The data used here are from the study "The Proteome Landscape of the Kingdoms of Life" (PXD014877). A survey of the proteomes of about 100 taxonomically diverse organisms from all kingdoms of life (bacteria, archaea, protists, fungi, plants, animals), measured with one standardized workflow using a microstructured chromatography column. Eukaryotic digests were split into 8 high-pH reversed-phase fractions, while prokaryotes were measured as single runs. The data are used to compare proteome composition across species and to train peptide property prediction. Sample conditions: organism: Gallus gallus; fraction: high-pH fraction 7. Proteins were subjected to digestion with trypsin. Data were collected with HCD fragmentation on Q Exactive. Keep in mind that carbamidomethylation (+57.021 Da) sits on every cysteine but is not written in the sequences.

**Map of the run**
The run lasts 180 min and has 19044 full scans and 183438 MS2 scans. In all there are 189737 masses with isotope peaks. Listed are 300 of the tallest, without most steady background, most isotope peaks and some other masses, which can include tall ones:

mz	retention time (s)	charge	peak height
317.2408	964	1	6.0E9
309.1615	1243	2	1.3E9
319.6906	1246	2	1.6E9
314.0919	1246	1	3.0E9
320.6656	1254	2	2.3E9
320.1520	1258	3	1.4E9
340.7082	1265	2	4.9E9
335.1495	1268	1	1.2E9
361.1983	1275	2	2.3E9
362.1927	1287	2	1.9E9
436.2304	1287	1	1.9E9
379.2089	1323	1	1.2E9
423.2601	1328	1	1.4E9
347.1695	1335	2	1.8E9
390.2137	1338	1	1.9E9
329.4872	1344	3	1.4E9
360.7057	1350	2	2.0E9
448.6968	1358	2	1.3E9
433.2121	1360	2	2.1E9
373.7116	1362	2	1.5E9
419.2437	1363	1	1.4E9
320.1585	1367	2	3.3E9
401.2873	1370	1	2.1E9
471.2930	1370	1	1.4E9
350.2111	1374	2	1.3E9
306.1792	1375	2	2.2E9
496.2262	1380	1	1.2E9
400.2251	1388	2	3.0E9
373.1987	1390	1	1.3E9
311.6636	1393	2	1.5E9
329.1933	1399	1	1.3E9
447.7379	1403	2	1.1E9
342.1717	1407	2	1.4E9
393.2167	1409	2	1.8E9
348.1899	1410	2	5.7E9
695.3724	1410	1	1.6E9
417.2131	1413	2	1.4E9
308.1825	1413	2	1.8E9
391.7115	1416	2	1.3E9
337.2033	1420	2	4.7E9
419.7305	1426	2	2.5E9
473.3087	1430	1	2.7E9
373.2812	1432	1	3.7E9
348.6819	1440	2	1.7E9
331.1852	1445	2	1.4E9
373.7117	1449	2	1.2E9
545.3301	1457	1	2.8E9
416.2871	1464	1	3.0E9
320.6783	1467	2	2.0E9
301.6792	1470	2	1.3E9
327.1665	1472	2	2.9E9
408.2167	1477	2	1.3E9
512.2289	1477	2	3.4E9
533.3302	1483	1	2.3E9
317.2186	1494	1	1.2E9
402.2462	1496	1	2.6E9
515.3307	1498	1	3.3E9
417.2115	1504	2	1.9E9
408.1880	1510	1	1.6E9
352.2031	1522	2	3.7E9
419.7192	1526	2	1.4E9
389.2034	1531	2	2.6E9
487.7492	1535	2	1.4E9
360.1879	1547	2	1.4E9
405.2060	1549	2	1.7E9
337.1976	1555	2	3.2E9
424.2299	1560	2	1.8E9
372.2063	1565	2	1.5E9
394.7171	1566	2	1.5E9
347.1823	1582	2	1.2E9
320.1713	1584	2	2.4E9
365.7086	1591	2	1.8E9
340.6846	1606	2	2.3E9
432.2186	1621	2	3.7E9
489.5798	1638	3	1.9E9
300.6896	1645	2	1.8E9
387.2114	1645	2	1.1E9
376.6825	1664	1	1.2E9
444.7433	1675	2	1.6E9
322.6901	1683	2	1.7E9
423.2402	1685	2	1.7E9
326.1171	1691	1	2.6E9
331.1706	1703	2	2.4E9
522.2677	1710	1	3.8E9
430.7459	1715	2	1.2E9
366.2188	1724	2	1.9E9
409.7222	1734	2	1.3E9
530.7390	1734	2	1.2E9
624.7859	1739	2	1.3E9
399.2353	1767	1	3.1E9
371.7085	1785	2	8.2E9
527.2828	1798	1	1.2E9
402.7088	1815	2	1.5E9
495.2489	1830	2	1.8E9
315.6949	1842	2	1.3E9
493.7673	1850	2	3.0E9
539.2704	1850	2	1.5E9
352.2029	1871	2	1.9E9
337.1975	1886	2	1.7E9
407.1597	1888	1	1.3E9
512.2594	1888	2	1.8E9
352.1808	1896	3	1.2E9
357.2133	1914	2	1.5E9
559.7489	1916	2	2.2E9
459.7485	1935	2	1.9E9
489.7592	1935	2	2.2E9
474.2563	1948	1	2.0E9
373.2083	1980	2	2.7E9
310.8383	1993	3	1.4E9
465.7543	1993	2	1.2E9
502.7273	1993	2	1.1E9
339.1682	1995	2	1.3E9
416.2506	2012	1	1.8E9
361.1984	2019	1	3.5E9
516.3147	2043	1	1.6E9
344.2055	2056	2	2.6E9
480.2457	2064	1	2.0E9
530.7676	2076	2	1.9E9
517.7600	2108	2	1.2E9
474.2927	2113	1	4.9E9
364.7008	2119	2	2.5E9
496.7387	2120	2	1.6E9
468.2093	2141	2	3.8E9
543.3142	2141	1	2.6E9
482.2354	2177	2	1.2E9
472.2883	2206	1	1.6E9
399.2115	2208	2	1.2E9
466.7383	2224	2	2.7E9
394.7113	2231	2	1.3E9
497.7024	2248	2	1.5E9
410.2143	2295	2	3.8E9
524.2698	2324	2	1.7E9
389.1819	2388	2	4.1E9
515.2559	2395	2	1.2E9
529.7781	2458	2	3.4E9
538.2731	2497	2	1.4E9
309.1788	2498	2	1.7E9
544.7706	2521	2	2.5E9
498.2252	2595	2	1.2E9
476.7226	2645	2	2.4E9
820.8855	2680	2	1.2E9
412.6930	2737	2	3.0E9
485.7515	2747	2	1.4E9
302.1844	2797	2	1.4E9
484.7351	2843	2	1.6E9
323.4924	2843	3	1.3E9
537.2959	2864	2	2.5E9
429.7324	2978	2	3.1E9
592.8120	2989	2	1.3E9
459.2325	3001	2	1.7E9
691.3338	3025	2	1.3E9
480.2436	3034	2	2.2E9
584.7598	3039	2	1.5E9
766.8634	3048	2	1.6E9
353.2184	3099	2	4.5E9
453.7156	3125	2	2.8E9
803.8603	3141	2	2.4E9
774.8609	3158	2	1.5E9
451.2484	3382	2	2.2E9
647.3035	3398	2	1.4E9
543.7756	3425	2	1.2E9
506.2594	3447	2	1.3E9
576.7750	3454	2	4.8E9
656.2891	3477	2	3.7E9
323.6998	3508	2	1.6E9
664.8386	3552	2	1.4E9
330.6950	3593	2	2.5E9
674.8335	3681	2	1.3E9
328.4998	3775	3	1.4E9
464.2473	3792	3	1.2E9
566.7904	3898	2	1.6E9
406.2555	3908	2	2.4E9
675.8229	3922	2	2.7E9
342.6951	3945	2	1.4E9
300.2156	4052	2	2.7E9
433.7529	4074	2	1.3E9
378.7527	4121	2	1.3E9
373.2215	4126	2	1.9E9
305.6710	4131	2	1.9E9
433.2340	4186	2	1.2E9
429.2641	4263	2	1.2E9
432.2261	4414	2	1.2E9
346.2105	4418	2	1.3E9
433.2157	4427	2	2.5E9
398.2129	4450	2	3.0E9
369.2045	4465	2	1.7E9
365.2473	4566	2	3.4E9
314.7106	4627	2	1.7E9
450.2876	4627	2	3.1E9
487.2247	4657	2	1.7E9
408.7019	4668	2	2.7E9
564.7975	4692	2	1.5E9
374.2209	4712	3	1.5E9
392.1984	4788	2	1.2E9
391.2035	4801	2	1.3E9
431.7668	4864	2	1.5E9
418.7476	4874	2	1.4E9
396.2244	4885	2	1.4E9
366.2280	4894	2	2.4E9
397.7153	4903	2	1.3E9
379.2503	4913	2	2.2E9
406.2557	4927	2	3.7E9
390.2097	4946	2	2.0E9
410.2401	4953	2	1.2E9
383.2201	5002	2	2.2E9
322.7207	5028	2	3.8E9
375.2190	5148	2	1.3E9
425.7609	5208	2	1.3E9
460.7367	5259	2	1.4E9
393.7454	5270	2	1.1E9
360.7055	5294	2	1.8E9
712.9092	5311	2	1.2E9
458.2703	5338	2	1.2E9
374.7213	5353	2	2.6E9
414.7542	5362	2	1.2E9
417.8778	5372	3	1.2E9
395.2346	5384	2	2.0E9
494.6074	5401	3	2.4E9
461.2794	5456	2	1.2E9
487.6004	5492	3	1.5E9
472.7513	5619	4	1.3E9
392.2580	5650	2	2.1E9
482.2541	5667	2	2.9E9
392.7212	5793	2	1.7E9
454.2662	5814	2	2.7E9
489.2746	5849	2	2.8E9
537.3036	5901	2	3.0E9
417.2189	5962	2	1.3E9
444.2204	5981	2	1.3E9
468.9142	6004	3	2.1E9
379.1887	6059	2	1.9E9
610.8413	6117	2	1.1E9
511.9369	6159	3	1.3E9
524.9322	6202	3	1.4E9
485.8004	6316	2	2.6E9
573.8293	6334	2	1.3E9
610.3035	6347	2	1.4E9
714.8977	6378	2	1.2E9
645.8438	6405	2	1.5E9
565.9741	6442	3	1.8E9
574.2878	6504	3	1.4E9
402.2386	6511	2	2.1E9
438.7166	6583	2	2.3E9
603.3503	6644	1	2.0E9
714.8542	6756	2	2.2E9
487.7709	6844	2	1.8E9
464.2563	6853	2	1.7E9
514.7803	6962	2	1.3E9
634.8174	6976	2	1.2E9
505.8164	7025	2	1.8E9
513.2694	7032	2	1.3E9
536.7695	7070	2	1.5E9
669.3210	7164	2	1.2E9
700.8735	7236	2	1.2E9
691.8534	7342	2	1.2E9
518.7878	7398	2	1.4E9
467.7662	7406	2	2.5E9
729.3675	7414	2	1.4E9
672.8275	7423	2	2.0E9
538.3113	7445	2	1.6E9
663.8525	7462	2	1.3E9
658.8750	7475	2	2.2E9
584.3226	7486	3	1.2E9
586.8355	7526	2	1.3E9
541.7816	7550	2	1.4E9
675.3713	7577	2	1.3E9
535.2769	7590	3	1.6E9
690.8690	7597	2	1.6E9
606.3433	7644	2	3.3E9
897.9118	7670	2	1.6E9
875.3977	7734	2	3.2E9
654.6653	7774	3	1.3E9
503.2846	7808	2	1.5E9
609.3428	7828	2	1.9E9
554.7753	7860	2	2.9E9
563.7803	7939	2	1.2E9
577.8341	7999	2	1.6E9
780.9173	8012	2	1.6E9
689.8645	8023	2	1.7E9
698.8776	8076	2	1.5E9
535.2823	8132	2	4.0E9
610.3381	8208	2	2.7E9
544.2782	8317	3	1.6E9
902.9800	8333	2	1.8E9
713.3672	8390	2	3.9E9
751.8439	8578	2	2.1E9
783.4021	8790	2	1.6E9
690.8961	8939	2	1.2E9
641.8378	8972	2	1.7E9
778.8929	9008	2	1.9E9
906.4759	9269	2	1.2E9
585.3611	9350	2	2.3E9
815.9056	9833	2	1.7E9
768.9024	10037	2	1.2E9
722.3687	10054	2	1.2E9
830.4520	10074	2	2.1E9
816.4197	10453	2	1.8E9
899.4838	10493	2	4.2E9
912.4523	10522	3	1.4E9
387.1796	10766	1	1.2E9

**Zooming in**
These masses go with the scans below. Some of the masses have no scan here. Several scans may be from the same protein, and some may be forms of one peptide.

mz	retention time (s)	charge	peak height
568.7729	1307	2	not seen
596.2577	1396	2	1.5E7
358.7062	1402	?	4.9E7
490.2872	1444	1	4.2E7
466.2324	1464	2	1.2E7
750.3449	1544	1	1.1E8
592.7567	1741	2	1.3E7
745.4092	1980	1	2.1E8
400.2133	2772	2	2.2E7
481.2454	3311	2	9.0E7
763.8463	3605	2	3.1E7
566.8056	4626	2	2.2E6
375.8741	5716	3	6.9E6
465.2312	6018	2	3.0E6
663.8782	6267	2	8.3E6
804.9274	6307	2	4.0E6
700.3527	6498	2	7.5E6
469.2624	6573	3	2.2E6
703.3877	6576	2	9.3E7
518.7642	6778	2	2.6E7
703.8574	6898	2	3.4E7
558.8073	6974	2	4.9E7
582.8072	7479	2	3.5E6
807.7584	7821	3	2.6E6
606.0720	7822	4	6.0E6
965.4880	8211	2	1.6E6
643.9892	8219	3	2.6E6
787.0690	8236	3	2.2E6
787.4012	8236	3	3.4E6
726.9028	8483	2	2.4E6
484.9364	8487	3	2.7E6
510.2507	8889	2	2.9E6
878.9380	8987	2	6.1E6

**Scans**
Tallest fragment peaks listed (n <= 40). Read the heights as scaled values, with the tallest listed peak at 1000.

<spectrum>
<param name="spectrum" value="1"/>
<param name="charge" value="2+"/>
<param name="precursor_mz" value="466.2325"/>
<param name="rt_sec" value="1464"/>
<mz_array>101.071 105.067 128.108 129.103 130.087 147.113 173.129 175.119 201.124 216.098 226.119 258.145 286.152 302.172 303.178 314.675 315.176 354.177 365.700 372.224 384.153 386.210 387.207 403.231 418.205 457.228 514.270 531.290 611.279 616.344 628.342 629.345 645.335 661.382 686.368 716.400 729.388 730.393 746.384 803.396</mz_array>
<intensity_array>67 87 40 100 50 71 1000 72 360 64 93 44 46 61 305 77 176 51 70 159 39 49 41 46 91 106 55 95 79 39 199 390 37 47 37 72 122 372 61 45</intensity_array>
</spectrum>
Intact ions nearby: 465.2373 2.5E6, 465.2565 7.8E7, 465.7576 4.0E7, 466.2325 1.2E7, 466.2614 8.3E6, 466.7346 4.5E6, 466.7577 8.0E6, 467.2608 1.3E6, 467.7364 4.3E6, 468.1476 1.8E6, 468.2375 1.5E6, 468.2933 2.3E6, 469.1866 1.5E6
Annotation:
175.119,y1 +R
303.178,y2 +Q
418.205,y3 +D
531.290,y4 +L
645.335,y5 +N
746.384,y6 +T
803.396,y7 +G
514.270,b5
286.152,y2-NH3
384.153,b4-NH3
611.279,b6-H2O
101.071,a1
457.228,prec-H2O++
Suggested sequence: QGTNLDQR
ID confidence: very high

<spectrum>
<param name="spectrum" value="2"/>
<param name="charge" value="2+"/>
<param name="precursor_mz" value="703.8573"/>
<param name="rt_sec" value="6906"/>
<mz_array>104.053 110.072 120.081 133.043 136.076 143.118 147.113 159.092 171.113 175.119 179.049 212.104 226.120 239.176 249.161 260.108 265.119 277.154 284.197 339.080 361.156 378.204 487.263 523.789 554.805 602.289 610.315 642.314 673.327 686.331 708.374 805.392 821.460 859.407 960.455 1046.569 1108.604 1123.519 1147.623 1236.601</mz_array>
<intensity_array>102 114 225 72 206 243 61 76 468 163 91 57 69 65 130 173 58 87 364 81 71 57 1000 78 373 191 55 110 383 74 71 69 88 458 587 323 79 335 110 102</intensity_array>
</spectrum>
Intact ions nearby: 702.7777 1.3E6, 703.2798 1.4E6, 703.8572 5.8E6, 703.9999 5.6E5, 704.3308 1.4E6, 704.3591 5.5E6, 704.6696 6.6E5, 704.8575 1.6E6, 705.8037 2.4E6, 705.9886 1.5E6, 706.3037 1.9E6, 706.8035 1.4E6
Annotation:
175.119,y1 +R
487.263,y5
602.289,y6 +D
673.327,y7 +A
859.407,y8 +W
960.455,y9 +T
1123.519,y10 +Y
1236.601,y11 +L
171.113,b2 +AV
284.197,b3 +L
143.118,a2
226.120,int. PAG
249.161,int. LY-CO
265.119,int. YT
277.154,int. LY
378.204,int. LYT
136.076,imm. Y
159.092,imm. W
Suggested sequence: AVLYTWADPAGSR
ID confidence: very high

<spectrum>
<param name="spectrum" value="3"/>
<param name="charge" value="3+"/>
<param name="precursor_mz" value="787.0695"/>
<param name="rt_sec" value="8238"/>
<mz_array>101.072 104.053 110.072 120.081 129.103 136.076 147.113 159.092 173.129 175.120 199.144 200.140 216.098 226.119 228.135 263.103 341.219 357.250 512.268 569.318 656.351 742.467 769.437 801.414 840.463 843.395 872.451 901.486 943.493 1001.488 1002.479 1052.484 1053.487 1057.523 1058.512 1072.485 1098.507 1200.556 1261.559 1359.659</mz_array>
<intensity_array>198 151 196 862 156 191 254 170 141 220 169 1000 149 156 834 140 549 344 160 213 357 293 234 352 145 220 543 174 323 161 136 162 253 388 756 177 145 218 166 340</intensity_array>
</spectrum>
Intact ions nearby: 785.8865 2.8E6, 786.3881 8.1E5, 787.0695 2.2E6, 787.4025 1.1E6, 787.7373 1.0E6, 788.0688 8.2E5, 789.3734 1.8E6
Annotation:
147.113,y1 +K
357.250,y3 +PL
801.414,y7
872.451,y8 +A
943.493,y9 +A
1057.523,y10 +N
1359.659,y13 +SSQ
228.135,b2 +NI
341.219,b3 +L
901.486,b8
129.103,y1-H2O
843.395,y16-H2O++
1001.488,y19-NH3++
200.140,a2
216.098,int. TN
101.072,imm. Q
104.053,imm. M
Suggested sequence: NILITTNMVSSQNAANESNPLK
ID confidence: high

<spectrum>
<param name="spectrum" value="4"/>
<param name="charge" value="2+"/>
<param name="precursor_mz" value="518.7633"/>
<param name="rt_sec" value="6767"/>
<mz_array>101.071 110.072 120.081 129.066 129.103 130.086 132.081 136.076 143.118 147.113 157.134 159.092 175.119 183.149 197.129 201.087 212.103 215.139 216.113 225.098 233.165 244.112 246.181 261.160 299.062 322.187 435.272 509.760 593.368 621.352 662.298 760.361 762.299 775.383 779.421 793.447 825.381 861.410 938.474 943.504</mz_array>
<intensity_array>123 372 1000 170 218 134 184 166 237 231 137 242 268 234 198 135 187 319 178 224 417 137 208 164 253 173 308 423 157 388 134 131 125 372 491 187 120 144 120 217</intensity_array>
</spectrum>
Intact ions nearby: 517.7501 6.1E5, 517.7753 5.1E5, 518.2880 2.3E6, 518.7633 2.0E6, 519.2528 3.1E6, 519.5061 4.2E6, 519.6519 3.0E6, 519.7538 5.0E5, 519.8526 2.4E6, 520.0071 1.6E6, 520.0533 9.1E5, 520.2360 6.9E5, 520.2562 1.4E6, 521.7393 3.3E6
Annotation:
175.119,y1 +R
322.187,y2 +F
435.272,y3 +I
621.352,y4 +W
779.421,y6 +SA
101.071,a1
509.760,prec-H2O++
120.081,imm. F
159.092,imm. W
Suggested sequence: QESAWIFR
ID confidence: low
Next best: QESAWLFR (low)
Mass alone cannot separate the I and L versions.

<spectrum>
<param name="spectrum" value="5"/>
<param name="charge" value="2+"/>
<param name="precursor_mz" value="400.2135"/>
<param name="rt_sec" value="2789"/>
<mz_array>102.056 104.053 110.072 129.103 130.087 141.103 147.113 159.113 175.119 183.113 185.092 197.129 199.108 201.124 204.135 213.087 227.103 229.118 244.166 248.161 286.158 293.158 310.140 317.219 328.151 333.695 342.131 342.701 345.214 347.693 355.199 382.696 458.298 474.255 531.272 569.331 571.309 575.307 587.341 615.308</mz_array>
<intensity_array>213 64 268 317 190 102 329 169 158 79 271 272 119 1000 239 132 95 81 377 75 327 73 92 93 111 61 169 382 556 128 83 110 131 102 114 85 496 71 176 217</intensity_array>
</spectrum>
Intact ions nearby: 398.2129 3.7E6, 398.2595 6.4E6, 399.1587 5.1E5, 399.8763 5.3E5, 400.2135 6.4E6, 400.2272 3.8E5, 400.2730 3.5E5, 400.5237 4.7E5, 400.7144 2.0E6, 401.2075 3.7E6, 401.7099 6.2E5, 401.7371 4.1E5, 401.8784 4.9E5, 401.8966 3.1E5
Annotation:
147.113,y1 +K
244.166,y2 +P
345.214,y3 +T
458.298,y4 +I
587.341,y5 +E
213.087,b2 +TE[Dehydrated]
342.131,b3 +E
129.103,y1-H2O
130.087,y1-NH3
569.331,y5-H2O
185.092,a2
102.056,imm. E
Suggested sequence: TE[Dehydrated]EITPK
ID confidence: low
Next best: T[Dehydrated]EEITPK (very low)
The fragments leave the site open.

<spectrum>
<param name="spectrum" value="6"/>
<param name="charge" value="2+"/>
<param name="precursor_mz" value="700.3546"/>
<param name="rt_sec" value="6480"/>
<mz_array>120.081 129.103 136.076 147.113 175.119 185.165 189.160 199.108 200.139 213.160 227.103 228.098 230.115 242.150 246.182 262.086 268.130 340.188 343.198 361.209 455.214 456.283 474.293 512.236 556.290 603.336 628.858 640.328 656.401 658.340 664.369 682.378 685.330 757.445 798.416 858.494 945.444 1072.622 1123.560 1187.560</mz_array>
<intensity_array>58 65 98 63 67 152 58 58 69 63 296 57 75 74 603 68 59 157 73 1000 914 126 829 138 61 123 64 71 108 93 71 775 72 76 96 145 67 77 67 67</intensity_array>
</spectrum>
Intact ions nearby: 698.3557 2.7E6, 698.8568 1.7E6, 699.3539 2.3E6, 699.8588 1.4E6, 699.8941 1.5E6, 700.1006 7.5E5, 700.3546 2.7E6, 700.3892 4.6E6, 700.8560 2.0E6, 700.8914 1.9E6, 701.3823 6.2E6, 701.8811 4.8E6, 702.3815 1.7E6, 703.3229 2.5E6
Annotation:
175.119,y1 +R
556.290,y4 +FAY
685.330,y5 +E
798.416,y6 +L
945.444,y7 +M[Oxidation]
1187.560,y9 +NQ
213.160,b2 +VI
1123.560,y9-CH4SO
185.165,a2
120.081,imm. F
136.076,imm. Y
Suggested sequence: VINQM[Oxidation]LEFAYR
ID confidence: high

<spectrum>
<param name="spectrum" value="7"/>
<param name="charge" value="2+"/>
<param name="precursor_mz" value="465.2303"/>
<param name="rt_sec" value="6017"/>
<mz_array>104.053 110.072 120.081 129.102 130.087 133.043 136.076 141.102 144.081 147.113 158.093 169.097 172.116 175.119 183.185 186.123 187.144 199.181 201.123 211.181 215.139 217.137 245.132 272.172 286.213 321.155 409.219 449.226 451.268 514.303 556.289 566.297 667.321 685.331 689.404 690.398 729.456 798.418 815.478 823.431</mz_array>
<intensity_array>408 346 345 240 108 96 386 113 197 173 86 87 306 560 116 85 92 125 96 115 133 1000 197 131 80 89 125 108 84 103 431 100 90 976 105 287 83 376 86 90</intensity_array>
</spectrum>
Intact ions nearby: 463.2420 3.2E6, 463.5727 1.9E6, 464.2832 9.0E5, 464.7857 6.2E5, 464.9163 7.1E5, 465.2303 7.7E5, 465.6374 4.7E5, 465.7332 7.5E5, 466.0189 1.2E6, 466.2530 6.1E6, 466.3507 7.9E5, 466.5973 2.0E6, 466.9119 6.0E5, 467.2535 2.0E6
Relative to scan 6, this peptide measures about 470.25 Da lighter. The peaks in common include scan 6's y1, y4, y5 and y6.
Annotation:
175.119,y1 +R
409.219,y3 +AY
556.289,y4 +F
685.331,y5 +E
798.418,y6 +L
245.132,b2 +ML
158.093,y1-NH3
321.155,y2-NH3
667.321,y5-H2O
217.137,a2
104.053,imm. M
120.081,imm. F
136.076,imm. Y
Suggested sequence: MLEFAYR
ID confidence: very high

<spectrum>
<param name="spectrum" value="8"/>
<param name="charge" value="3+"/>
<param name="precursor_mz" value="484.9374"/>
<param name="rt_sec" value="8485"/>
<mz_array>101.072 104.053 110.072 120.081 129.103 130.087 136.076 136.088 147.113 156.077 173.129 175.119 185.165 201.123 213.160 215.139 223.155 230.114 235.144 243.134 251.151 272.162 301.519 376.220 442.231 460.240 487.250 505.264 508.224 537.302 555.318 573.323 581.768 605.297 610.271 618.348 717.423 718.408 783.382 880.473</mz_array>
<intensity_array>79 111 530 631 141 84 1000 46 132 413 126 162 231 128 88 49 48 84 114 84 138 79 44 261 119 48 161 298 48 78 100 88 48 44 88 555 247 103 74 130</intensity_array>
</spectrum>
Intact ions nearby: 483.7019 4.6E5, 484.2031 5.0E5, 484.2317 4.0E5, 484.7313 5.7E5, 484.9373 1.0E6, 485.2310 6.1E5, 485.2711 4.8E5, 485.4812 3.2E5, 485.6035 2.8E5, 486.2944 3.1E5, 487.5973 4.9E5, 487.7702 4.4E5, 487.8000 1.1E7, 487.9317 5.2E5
Annotation:
147.113,y1 +K
376.220,y3 +TQ
505.264,y4 +E
618.348,y5 +I
717.423,y6 +V
880.473,y7 +Y
460.240,b5
573.323,b6 +L
129.103,y1-H2O
130.087,y1-NH3
487.250,y4-H2O
442.231,b5-H2O
555.318,b6-H2O
185.165,int. VI-CO
213.160,int. VI
215.139,int. IE-CO
230.114,int. TQ
243.134,int. IE
272.162,int. TGL
101.072,imm. Q
136.076,imm. Y
Suggested sequence: TSTGLLYVIETQK
ID confidence: very high

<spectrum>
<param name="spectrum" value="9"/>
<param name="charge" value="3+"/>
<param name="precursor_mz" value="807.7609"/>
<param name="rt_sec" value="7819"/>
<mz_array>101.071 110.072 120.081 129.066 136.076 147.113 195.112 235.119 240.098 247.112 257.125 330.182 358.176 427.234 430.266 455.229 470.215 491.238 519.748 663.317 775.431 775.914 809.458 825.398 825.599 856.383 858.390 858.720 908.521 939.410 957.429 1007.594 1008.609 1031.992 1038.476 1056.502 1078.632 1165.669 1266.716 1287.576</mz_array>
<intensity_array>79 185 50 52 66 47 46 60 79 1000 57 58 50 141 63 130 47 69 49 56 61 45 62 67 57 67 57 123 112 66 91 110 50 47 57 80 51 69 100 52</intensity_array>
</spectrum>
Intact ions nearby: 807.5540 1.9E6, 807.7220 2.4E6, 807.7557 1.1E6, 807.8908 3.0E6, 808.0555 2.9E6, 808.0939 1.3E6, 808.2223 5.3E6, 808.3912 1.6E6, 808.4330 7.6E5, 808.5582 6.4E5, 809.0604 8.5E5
Annotation:
147.113,y1 +K
430.266,y4 +SPV
809.458,y7 +ELH
908.521,y8 +V
1007.594,y9 +V
1078.632,y10 +A
1165.669,y11 +S
1266.716,y12 +T
856.383,b9
957.429,b10 +T
1056.502,b11 +V
939.410,b10-H2O
470.215,b10-H2O++
1038.476,b11-H2O
519.748,b11-H2O++
663.317,b14-H2O++
110.072,imm. H
Suggested sequence: STSEHSAGVTVVTSAVVELHSPVK
ID confidence: high

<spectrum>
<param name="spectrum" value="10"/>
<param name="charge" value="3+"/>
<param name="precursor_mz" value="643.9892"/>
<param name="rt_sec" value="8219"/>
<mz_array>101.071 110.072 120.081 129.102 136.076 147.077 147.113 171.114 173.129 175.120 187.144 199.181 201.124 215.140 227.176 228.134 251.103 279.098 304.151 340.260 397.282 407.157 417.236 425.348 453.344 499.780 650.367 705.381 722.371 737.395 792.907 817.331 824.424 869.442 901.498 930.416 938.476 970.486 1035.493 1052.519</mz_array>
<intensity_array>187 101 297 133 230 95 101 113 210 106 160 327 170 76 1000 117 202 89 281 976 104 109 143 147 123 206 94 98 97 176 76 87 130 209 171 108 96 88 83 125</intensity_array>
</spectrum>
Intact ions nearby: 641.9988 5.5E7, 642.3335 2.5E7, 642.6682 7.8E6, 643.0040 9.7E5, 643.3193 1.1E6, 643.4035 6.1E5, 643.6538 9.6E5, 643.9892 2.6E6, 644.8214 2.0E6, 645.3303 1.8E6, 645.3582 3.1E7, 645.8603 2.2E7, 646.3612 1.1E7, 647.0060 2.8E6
Annotation:
175.120,y1 +R
650.367,y5
737.395,y6 +S
824.424,y7 +S
938.476,y8 +N
1052.519,y9 +N
279.098,b2 +DY
407.157,b3 +Q
1035.493,y9-NH3
251.103,a2
101.071,imm. Q
120.081,imm. F
136.076,imm. Y
Suggested sequence: DYQVGVTINNSSFNITR picked at isotope +2
ID confidence: very high

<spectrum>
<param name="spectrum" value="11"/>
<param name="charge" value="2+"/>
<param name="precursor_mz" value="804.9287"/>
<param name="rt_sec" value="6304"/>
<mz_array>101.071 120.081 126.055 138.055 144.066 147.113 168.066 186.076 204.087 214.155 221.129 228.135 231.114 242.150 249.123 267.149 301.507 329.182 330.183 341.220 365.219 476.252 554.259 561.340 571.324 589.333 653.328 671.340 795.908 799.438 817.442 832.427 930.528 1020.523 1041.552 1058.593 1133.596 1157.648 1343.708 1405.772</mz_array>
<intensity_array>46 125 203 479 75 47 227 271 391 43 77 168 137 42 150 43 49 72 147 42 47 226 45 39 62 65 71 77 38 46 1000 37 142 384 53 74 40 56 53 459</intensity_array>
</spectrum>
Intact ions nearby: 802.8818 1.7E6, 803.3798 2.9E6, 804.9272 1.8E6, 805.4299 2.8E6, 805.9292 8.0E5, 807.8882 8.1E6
Annotation:
147.113,y1 +K
817.442,y8
930.528,y9 +I
1058.593,y10 +Q
1157.648,y11 +V
249.123,b2 +FT
476.252,b4 +VQ
589.333,b5 +I
799.438,y8-H2O
231.114,b2-H2O
330.183,b3-H2O
571.324,b5-H2O
1041.552,b10-H2O
221.129,a2
561.340,a5
138.055,ox HexNAc fragment
144.066,ox HexNAc fragment
168.066,ox HexNAc-2H2O
186.076,ox HexNAc-H2O
204.087,ox HexNAc
1405.772,Y0
214.155,int. QI-CO
228.135,int. VQ
242.150,int. QI
329.182,int. TVQ
341.220,int. VQI
101.071,imm. Q
120.081,imm. F
Suggested sequence: FTVQIPSSQATVK with O-linked sugar of composition HexNAc1 (+203.079 Da); the site is not settled
ID confidence: high

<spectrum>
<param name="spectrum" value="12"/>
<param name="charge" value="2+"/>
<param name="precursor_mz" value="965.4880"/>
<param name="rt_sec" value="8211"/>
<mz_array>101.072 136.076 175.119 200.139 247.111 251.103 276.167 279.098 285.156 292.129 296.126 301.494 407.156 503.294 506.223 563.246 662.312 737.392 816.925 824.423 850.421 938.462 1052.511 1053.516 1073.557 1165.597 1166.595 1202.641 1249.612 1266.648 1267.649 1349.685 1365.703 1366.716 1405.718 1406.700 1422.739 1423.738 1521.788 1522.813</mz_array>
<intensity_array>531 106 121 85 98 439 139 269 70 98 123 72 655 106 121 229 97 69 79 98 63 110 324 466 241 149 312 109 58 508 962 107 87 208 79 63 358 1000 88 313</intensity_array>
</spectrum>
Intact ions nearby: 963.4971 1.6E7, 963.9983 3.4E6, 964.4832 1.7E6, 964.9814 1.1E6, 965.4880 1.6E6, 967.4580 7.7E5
Annotation:
175.119,y1 +R
276.167,y2 +T
503.294,y4 +NI
737.392,y6 +SF
824.423,y7 +S
938.462,y8 +N
1052.511,y9 +N
1165.597,y10 +I
1266.648,y11 +T
1365.703,y12 +V
1422.739,y13 +G
1521.788,y14 +V
279.098,b2 +DY
407.156,b3 +Q
506.223,b4 +V
563.246,b5 +G
662.312,b6 +V
1249.612,y11-NH3
1405.718,y13-NH3
816.925,y15-NH3++
251.103,a2
285.156,int. QVG
292.129,int. YQ
101.072,imm. Q
136.076,imm. Y
1053.516,y9 M+1
1166.595,y10 M+1
1267.649,y11 M+1
1366.716,y12 M+1
1423.738,y13 M+1
Suggested sequence: DYQVGVTINNSSFNITR picked at isotope +2
ID confidence: high

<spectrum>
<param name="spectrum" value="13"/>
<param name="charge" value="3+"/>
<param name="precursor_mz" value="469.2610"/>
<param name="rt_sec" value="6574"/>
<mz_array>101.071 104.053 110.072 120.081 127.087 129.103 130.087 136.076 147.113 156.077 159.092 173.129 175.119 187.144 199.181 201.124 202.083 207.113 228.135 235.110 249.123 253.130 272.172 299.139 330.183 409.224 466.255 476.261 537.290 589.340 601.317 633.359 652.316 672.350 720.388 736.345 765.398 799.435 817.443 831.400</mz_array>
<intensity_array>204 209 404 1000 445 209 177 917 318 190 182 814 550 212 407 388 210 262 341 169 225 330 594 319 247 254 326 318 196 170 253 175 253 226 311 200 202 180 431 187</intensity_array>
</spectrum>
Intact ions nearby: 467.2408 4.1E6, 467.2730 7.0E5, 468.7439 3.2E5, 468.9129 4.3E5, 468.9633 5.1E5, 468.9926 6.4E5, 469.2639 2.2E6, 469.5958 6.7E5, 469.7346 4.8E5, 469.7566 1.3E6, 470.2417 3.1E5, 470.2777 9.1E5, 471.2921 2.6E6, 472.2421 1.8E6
Annotation:
147.113,y1 +K
633.359,y6
720.388,y7 +S
817.443,y8 +P
409.224,y8++
249.123,b2 +FT
589.340,b5 +VQI
129.103,y1-H2O
130.087,y1-NH3
201.124,y4-NH3++
799.435,y8-H2O
330.183,b3-H2O
101.071,imm. Q
120.081,imm. F
Suggested sequence: FTVQIPSSQATVK
ID confidence: high

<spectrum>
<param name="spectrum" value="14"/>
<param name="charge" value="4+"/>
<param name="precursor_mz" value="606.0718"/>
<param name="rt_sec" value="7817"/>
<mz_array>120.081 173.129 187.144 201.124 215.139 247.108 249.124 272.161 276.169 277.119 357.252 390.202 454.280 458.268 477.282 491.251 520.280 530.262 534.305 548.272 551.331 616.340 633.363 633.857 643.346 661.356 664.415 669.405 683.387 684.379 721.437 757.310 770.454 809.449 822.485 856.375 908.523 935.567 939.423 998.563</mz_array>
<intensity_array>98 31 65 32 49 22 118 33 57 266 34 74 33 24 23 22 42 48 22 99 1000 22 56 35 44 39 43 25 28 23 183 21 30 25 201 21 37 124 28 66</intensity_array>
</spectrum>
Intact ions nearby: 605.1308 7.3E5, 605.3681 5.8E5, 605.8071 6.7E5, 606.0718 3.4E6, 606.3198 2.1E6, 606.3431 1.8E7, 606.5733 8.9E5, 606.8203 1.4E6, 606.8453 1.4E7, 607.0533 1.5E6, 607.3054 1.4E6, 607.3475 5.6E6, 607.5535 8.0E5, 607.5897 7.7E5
Same neutral mass as scan 9, in a different charge state and at about the same time. The peaks in common include scan 9's b9, y7 and y8.
Annotation:
809.449,y7
908.523,y8 +V
633.857,y12++
683.387,y13++ +V
757.310,b8
856.375,b9 +V
939.423,b10-H2O
Suggested sequence: STSEHSAGVTVVTSAVVELHSPVK
ID confidence: high

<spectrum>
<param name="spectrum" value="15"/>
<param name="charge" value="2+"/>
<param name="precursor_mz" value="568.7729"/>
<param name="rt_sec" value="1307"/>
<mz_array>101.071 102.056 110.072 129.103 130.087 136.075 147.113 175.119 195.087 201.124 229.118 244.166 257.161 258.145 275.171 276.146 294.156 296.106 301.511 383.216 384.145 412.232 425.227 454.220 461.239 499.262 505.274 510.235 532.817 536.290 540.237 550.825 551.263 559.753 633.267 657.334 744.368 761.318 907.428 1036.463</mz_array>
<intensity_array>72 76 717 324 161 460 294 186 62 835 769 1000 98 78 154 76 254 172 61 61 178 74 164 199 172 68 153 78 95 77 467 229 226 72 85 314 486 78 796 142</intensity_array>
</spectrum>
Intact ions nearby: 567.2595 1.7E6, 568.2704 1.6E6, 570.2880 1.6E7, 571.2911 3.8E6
Annotation:
147.113,y1 +K
275.171,y2 +Q
412.232,y3 +H
657.334,y6 +SSA
744.368,y7 +S
907.428,y8 +Y
454.220,y8++
1036.463,y9 +E
229.118,b2 +VE
129.103,y1-H2O
130.087,y1-NH3
257.161,y2-H2O
258.145,y2-NH3
510.235,y9-NH3++
201.124,a2
559.753,prec-NH3++
101.071,imm. Q
102.056,imm. E
110.072,imm. H
136.075,imm. Y
Suggested sequence: VEYSSSAHQK picked at isotope +1
ID confidence: very high

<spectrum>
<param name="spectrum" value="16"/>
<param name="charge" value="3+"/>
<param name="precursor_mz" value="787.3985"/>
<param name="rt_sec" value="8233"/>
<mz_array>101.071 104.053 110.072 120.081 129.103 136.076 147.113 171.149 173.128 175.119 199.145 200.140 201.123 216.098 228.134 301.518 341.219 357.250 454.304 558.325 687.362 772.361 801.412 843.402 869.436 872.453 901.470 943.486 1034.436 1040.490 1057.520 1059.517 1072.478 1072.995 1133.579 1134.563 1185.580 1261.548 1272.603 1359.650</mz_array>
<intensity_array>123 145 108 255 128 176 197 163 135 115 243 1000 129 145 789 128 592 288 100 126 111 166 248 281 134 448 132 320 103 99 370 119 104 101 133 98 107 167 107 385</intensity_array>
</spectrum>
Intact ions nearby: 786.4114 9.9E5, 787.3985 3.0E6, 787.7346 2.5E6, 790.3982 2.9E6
Annotation:
147.113,y1 +K
357.250,y3 +PL
558.325,y5 +SN
687.362,y6 +E
801.412,y7 +N
872.453,y8 +A
943.486,y9 +A
1057.520,y10 +N
1185.580,y11 +Q
1359.650,y13 +SS
228.134,b2 +NI
341.219,b3 +L
454.304,b4 +I
129.103,y1-H2O
200.140,a2
216.098,int. SQ
101.071,imm. Q
104.053,imm. M
Suggested sequence: NILITTN[Deamidated]MVSSQNAANESNPLK
ID confidence: low
Next best: NILITTNMVSSQNAANESNPLK picked at isotope +1 (low)
The 1 Da shift has two readings: isotope or deamidation.

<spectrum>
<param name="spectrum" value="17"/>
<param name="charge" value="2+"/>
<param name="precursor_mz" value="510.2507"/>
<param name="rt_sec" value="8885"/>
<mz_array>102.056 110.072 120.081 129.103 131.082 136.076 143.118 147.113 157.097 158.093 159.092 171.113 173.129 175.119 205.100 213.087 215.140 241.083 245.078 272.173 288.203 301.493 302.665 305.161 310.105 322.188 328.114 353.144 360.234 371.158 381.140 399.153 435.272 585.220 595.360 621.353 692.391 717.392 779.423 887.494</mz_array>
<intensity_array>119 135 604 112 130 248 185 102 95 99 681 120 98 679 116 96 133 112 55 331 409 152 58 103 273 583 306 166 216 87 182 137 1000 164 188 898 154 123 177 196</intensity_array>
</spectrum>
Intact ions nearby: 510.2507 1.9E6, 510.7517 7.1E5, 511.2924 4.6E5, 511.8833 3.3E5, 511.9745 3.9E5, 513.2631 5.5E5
Annotation:
175.119,y1 +R
322.188,y2 +F
435.272,y3 +I
621.353,y4 +W
692.391,y5 +A
779.423,y6 +S
241.083,b2 +[Gln->pyro-Glu]-QE
328.114,b3 +S
399.153,b4 +A
158.093,y1-NH3
305.161,y2-NH3
302.665,y4-NH3++
310.105,b3-H2O
381.140,b4-H2O
213.087,a2
371.158,a4
102.056,imm. E
120.081,imm. F
159.092,imm. W
Suggested sequence: [Gln->pyro-Glu]-QESAWIFR
ID confidence: low
Next best: [Gln->pyro-Glu]-QESAWLFR (low)
Mass alone cannot separate the I and L versions.

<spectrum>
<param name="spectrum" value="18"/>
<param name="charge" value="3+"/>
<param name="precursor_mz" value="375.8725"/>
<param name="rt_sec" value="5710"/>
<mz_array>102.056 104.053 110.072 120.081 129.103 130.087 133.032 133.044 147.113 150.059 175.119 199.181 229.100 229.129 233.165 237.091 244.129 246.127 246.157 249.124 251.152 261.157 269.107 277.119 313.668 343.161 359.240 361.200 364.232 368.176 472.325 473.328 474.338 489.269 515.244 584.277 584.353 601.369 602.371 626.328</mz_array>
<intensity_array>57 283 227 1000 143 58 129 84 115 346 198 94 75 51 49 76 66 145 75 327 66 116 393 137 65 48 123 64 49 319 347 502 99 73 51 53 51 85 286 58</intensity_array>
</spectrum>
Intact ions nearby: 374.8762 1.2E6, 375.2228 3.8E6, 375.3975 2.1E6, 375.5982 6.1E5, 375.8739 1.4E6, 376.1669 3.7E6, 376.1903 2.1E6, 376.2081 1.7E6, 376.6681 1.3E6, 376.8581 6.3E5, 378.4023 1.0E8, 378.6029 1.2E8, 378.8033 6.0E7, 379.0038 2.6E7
Annotation:
147.113,y1 +K
261.157,y2 +N
489.269,y4 +LD
626.328,y5 +H
313.668,y5++
129.103,y1-H2O
130.087,y1-NH3
244.129,y2-NH3
133.044,a1
246.127,a2
110.072,imm. H
Suggested sequence: CLLLHLDNK
ID confidence: moderate

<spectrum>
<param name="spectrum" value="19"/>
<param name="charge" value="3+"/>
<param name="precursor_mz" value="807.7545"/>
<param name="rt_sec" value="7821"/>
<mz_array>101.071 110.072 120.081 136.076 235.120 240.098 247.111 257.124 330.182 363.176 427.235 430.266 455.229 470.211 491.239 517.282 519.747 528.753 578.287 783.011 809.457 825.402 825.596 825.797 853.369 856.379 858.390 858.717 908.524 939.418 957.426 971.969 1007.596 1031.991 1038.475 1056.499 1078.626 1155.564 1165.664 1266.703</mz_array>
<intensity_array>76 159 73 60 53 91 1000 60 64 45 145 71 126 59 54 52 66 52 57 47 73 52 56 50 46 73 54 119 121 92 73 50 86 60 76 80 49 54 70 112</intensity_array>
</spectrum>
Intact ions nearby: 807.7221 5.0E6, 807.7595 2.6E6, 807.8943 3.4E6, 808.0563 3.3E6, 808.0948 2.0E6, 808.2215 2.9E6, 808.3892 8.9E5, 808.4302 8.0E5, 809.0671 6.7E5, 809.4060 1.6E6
Same neutral mass as scan 14, in a different charge state and at about the same time. Recurring here: scan 14's b9, y7 and y8.
Annotation:
430.266,y4
809.457,y7 +ELH
908.524,y8 +V
1007.596,y9 +V
1078.626,y10 +A
1165.664,y11 +S
1266.703,y12 +T
856.379,b9
957.426,b10 +T
1056.499,b11 +V
528.753,b11++
1155.564,b12 +V
578.287,b12++
939.418,b10-H2O
470.211,b10-H2O++
1038.475,b11-H2O
519.747,b11-H2O++
110.072,imm. H
Suggested sequence: STSEHSAGVTVVTSAVVELHSPVK
ID confidence: high

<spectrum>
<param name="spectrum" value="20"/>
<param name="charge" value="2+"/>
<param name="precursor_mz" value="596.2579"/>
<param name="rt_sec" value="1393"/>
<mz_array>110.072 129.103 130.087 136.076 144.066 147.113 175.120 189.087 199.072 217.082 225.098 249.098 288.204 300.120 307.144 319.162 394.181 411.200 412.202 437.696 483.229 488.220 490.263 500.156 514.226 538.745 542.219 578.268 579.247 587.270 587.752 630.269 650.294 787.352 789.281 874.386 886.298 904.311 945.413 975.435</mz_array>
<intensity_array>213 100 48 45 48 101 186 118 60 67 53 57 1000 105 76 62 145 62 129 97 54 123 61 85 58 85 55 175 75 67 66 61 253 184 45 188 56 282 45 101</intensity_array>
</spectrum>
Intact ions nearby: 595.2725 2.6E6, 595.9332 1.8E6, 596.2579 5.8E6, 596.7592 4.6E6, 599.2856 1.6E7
Annotation:
175.120,y1 +R
288.204,y2 +I
490.263,y4 +SD
650.294,y5 +C
787.352,y6 +H
394.181,y6++
874.386,y7 +S
437.696,y7++
975.435,y8 +T
488.220,y8++
538.745,y9++ +T
217.082,b2 +DT
542.219,b5 +TSH
789.281,b7 +CS
904.311,b8 +D
199.072,b2-H2O
300.120,b3-H2O
886.298,b8-H2O
189.087,a2
514.226,a5
225.098,int. SH
500.156,int. HCSD
110.072,imm. H
Suggested sequence: DTTSHCSDIR
ID confidence: very high

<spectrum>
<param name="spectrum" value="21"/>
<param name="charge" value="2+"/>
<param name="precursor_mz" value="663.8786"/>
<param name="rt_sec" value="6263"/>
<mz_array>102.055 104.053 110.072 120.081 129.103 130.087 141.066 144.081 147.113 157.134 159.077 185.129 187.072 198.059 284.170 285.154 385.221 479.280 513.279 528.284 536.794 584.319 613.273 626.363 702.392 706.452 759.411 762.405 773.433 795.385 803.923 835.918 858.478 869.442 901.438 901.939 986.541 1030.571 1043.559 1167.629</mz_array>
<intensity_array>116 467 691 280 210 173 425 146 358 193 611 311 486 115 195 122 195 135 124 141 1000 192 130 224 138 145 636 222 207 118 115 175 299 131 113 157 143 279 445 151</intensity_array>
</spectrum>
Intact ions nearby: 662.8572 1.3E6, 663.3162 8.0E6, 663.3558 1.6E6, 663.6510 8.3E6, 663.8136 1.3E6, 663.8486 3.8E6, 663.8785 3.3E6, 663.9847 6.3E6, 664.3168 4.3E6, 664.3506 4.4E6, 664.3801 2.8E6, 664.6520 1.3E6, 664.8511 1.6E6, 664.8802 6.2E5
Annotation:
702.392,y8
759.411,y9 +G
858.478,y10 +V
986.541,y12 +GA
1043.559,y13 +G
185.129,b2 +AL
513.279,y13-H2O++
157.134,a2
285.154,int. VGGA
Suggested sequence: ALVGGAVGGLAGAASR
ID confidence: high
Looks chimeric with: GEMM[Oxidation]DLQHGSLFLQTHK [z=3] - y1 147.113, b2 187.072, y2 284.170, y3 385.221, y5 626.363, y6 773.433, y9 1030.571, y10 1167.629

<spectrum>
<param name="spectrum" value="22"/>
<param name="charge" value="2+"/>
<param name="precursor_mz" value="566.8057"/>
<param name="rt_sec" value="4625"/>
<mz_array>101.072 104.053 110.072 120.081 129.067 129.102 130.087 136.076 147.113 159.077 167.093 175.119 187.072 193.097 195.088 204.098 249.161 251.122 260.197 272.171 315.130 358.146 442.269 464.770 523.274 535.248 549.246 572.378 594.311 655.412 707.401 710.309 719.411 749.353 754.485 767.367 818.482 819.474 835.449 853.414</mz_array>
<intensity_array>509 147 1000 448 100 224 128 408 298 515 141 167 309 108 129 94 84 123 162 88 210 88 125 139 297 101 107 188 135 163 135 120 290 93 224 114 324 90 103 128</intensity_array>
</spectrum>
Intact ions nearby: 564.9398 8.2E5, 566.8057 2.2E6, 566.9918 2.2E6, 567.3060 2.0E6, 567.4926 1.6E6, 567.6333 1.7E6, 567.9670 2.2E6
Annotation:
147.113,y1 +K
260.197,y2 +L
572.378,y5 +AQI
719.411,y6 +M[Oxidation]
818.482,y7 +V
187.072,b2 +DA
315.130,b3 +Q
129.102,y1-H2O
130.087,y1-NH3
655.412,y6-CH4SO
754.485,y7-CH4SO
159.077,a2
101.072,imm. Q
104.053,imm. M
Suggested sequence: DAQVM[Oxidation]AQILK
ID confidence: very high

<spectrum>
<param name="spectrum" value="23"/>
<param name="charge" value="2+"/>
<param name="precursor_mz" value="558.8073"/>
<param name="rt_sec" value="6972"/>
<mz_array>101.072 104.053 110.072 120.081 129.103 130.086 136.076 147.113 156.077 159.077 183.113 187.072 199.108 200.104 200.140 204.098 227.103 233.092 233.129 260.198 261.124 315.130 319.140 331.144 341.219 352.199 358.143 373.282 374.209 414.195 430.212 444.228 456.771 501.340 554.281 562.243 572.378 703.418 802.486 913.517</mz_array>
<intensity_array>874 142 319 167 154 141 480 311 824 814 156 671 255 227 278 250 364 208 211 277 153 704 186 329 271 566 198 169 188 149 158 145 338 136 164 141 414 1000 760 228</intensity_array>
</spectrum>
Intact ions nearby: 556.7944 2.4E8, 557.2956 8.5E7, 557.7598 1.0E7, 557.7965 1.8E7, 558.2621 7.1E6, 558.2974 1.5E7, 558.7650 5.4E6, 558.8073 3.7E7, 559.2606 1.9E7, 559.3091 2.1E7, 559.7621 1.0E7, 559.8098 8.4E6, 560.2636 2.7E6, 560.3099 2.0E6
Against scan 22, this peptide measures about 16.00 Da lighter. Recurring here: that scan's b2, b3, y1, y2 and y5. Shifted by that mass: scan 22's y6 to 703.418, y7 to 802.486.
Annotation:
147.113,y1 +K
260.198,y2 +L
373.282,y3 +I
501.340,y4 +Q
572.378,y5 +A
703.418,y6 +M
802.486,y7 +V
187.072,b2 +DA
315.130,b3 +Q
414.195,b4 +V
129.103,y1-H2O
130.086,y1-NH3
913.517,y8-NH3
159.077,a2
200.104,int. AQ
331.144,int. MAQ
430.212,int. AQVM
444.228,int. MAQI
101.072,imm. Q
104.053,imm. M
Suggested sequence: DAQVMAQILK
ID confidence: very high

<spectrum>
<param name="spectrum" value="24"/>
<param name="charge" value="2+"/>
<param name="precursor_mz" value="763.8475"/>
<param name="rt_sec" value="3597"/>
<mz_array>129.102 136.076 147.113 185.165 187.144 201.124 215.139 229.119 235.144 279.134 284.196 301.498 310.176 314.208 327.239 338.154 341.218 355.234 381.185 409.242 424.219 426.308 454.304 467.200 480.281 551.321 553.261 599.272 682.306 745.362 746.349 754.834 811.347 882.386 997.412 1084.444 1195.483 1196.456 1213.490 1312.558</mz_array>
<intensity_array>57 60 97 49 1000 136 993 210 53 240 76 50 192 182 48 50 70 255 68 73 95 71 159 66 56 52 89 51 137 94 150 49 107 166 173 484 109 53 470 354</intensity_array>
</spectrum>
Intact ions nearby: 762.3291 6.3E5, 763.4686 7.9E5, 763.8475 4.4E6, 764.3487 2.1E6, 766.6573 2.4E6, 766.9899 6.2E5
Annotation:
147.113,y1 +K
310.176,y2 +Y
424.219,y3 +N
553.261,y4 +E
682.306,y5 +E
811.347,y6 +E
882.386,y7 +A
997.412,y8 +D
1084.444,y9 +S
1213.490,y10 +E
1312.558,y11 +V
215.139,b2 +TL
314.208,b3 +V
129.102,y1-H2O
1195.483,y10-H2O
1196.456,y10-NH3
187.144,a2
754.834,prec-H2O++
201.124,int. VE-CO
229.119,int. VE
136.076,imm. Y
Suggested sequence: TLVESDAEEENYK
ID confidence: very high

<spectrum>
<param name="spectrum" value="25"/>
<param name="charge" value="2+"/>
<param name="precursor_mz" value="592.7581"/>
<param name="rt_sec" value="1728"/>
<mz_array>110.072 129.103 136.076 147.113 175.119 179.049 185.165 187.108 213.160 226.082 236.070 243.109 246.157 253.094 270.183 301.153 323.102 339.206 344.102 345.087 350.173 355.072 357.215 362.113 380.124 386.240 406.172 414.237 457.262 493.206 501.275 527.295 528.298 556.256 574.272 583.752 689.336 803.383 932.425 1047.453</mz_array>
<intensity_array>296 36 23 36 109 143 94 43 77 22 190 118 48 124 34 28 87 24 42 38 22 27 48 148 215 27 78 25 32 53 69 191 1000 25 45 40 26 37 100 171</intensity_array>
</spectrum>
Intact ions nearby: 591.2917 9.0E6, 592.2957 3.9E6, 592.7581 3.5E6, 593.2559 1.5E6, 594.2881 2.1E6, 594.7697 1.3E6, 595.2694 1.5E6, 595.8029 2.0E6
Annotation:
175.119,y1 +R
246.157,y2 +A
689.336,y5 +WQE
803.383,y6 +N
932.425,y7 +E
1047.453,y8 +D
253.094,b2 +HD
583.752,prec-H2O++
110.072,imm. H
Suggested sequence: HDENWQEAR
ID confidence: very high

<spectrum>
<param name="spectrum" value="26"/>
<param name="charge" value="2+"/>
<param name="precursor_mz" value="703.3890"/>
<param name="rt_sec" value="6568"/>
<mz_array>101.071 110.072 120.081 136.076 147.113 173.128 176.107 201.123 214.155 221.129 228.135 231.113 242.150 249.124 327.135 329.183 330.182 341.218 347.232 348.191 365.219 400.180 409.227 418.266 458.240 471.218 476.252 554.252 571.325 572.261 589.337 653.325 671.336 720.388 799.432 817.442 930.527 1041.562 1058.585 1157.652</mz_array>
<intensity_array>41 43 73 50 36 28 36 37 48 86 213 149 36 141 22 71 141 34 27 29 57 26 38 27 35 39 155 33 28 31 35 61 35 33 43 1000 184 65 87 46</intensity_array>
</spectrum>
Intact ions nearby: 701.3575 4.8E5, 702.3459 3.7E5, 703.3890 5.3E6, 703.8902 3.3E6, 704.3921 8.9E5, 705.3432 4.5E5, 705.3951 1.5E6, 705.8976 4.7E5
The same neutral mass as scan 13, in a different charge state and at about the same time. The peaks in common include that scan's b2, b5, y1, y7, y8 and y8++.
Annotation:
147.113,y1 +K
347.232,y3 +TV
418.266,y4 +A
720.388,y7 +SSQ
817.442,y8 +P
409.227,y8++
930.527,y9 +I
1058.585,y10 +Q
1157.652,y11 +V
249.124,b2 +FT
348.191,b3 +V
476.252,b4 +Q
589.337,b5 +I
799.432,y8-H2O
1041.562,y10-NH3
231.113,b2-H2O
330.182,b3-H2O
458.240,b4-H2O
571.325,b5-H2O
221.129,a2
173.128,int. TV-CO
201.123,int. TV
214.155,int. QI-CO
228.135,int. VQ
242.150,int. QI
329.183,int. TVQ
341.218,int. VQI
400.180,int. PSSQ
471.218,int. PSSQA
101.071,imm. Q
120.081,imm. F
Suggested sequence: FTVQIPSSQATVK
ID confidence: very high

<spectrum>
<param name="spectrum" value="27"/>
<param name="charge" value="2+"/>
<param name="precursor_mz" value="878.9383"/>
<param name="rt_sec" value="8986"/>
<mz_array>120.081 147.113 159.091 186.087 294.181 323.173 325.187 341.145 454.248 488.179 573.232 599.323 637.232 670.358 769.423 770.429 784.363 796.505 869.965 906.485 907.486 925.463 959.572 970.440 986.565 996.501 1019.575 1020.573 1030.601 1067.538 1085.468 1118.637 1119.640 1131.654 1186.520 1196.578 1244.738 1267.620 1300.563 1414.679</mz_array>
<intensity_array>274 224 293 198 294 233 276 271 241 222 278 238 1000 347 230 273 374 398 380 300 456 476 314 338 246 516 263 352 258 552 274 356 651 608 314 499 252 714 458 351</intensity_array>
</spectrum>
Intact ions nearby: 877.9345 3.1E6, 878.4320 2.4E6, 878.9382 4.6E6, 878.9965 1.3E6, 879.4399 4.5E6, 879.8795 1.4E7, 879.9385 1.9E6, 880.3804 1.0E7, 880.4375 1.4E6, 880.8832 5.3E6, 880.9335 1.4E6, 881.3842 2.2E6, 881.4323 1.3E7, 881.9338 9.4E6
Annotation:
147.113,y1 +K
294.181,y2 +F
925.463,y8
996.501,y9 +A
1067.538,y10 +A
1196.578,y11 +E
1267.620,y12 +A
1414.679,y13 +F
325.187,b4-H2O
120.081,imm. F
Suggested sequence: LGTAFAEAASQTSDIFK
ID confidence: very high

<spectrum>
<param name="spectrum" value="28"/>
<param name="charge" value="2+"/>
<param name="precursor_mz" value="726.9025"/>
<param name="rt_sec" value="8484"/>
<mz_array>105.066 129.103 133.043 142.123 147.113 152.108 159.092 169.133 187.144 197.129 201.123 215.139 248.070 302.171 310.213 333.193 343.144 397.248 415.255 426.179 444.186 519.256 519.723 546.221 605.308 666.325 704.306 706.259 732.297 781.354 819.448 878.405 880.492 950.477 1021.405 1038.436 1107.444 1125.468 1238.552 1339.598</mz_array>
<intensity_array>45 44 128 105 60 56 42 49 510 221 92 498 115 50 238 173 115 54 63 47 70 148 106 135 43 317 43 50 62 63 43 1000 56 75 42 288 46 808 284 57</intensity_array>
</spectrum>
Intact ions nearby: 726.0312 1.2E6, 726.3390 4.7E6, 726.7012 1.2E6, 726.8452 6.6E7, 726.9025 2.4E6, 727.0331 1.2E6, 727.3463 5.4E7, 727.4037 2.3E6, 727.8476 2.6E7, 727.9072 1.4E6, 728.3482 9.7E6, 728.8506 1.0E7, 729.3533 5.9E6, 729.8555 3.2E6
Annotation:
147.113,y1 +K
880.492,y7
129.103,y1-H2O
Suggested sequence: TSTGLLYVIETQK
ID confidence: low

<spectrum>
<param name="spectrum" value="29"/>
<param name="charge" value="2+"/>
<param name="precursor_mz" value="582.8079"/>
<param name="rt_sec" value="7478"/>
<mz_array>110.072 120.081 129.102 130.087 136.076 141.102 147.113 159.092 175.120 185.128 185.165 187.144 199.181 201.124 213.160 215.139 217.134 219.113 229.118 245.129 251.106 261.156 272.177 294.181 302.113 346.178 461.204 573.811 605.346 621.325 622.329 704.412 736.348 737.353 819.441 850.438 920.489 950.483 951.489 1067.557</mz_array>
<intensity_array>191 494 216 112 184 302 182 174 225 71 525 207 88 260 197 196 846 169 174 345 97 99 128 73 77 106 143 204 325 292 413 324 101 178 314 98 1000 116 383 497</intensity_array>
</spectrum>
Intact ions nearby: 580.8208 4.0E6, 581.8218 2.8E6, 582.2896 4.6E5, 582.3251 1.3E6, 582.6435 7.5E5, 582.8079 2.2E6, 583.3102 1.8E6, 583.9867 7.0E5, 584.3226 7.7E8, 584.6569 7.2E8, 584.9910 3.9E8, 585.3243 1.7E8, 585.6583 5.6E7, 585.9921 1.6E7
Annotation:
175.120,y1 +R
605.346,y5
704.412,y6 +V
819.441,y7 +D
920.489,y8 +T
1067.557,y9 +F
245.129,b2 +PF
346.178,b3 +T
461.204,b4 +D
217.134,a2
185.165,int. IV-CO
201.124,int. SI
213.160,int. IV
120.081,imm. F
Suggested sequence: PFTDVSIVMR
ID confidence: very high

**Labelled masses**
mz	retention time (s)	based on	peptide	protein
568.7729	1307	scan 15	VEYSSSAHQK picked at isotope +1	VPS13A
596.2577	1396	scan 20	DTTSHCSDIR	VPS13A
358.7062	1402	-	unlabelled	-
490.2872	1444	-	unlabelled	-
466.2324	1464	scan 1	QGTNLDQR	VPS13A
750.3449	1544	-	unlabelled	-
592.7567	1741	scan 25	HDENWQEAR	VPS13A
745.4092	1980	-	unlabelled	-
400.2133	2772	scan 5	TE[Dehydrated]EITPK (site uncertain)	VPS13A
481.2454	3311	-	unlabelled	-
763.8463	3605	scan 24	TLVESDAEEENYK	VPS13A
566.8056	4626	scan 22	DAQVM[Oxidation]AQILK	TAF9
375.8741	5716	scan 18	CLLLHLDNK (uncertain)	VPS13A, if the peptide is right
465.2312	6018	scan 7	MLEFAYR	TAF9
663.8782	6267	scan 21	ALVGGAVGGLAGAASR	VPS13A
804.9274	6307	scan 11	FTVQIPSSQATVK and O-linked sugar of composition HexNAc1 (+203.079 Da), position not fixed by the fragments	TAF9
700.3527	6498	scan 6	VINQM[Oxidation]LEFAYR	TAF9
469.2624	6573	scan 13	FTVQIPSSQATVK	TAF9
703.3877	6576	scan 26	FTVQIPSSQATVK	TAF9
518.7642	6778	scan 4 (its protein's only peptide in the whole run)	QESAWIFR (I or L uncertain)	SLC9A7 (rests on one peptide)
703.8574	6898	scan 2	AVLYTWADPAGSR	VPS13A
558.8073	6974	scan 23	DAQVMAQILK	TAF9
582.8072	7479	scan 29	PFTDVSIVMR	VPS13A
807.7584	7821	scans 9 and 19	STSEHSAGVTVVTSAVVELHSPVK	VPS13A
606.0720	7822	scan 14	STSEHSAGVTVVTSAVVELHSPVK	VPS13A
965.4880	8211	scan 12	DYQVGVTINNSSFNITR picked at isotope +2	VPS13A
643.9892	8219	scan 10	DYQVGVTINNSSFNITR picked at isotope +2	VPS13A
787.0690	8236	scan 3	NILITTNMVSSQNAANESNPLK	TAF9
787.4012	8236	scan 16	NILITTN[Deamidated]MVSSQNAANESNPLK (uncertain)	TAF9
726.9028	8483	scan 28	TSTGLLYVIETQK (uncertain)	VPS13A, if the peptide is right
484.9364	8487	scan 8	TSTGLLYVIETQK	VPS13A
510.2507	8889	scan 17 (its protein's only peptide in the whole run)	[Gln->pyro-Glu]-QESAWIFR (I or L uncertain)	SLC9A7 (rests on one peptide)
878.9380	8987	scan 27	LGTAFAEAASQTSDIFK	VPS13A

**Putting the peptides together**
- Scans 1, 2, 5, 8, 9, 10, 12, 14, 15, 19, 20, 21, 24, 25, 27 and 29: 13 peptides of Vacuolar protein sorting 13 homolog A (VPS13A, A0A8V0YK99). These scans cover residues 636-648, 728-736, 1365-1398, 1423-1430, 1823-1835, 1866-1882, 2308-2324, 2471-2483, 2493-2499, 2660-2669, 2710-2719 and 2936-2951 of its 3203 residues. Scans 18 and 28 may belong here too.
- Scans 3, 6, 7, 11, 13, 16, 22, 23 and 26: 5 peptides of TATA-box binding protein associated factor 9 (TAF9, A0A8V0ZAG4). These scans cover residues 82-91, 102-112, 254-266 and 289-310 of its 325 residues.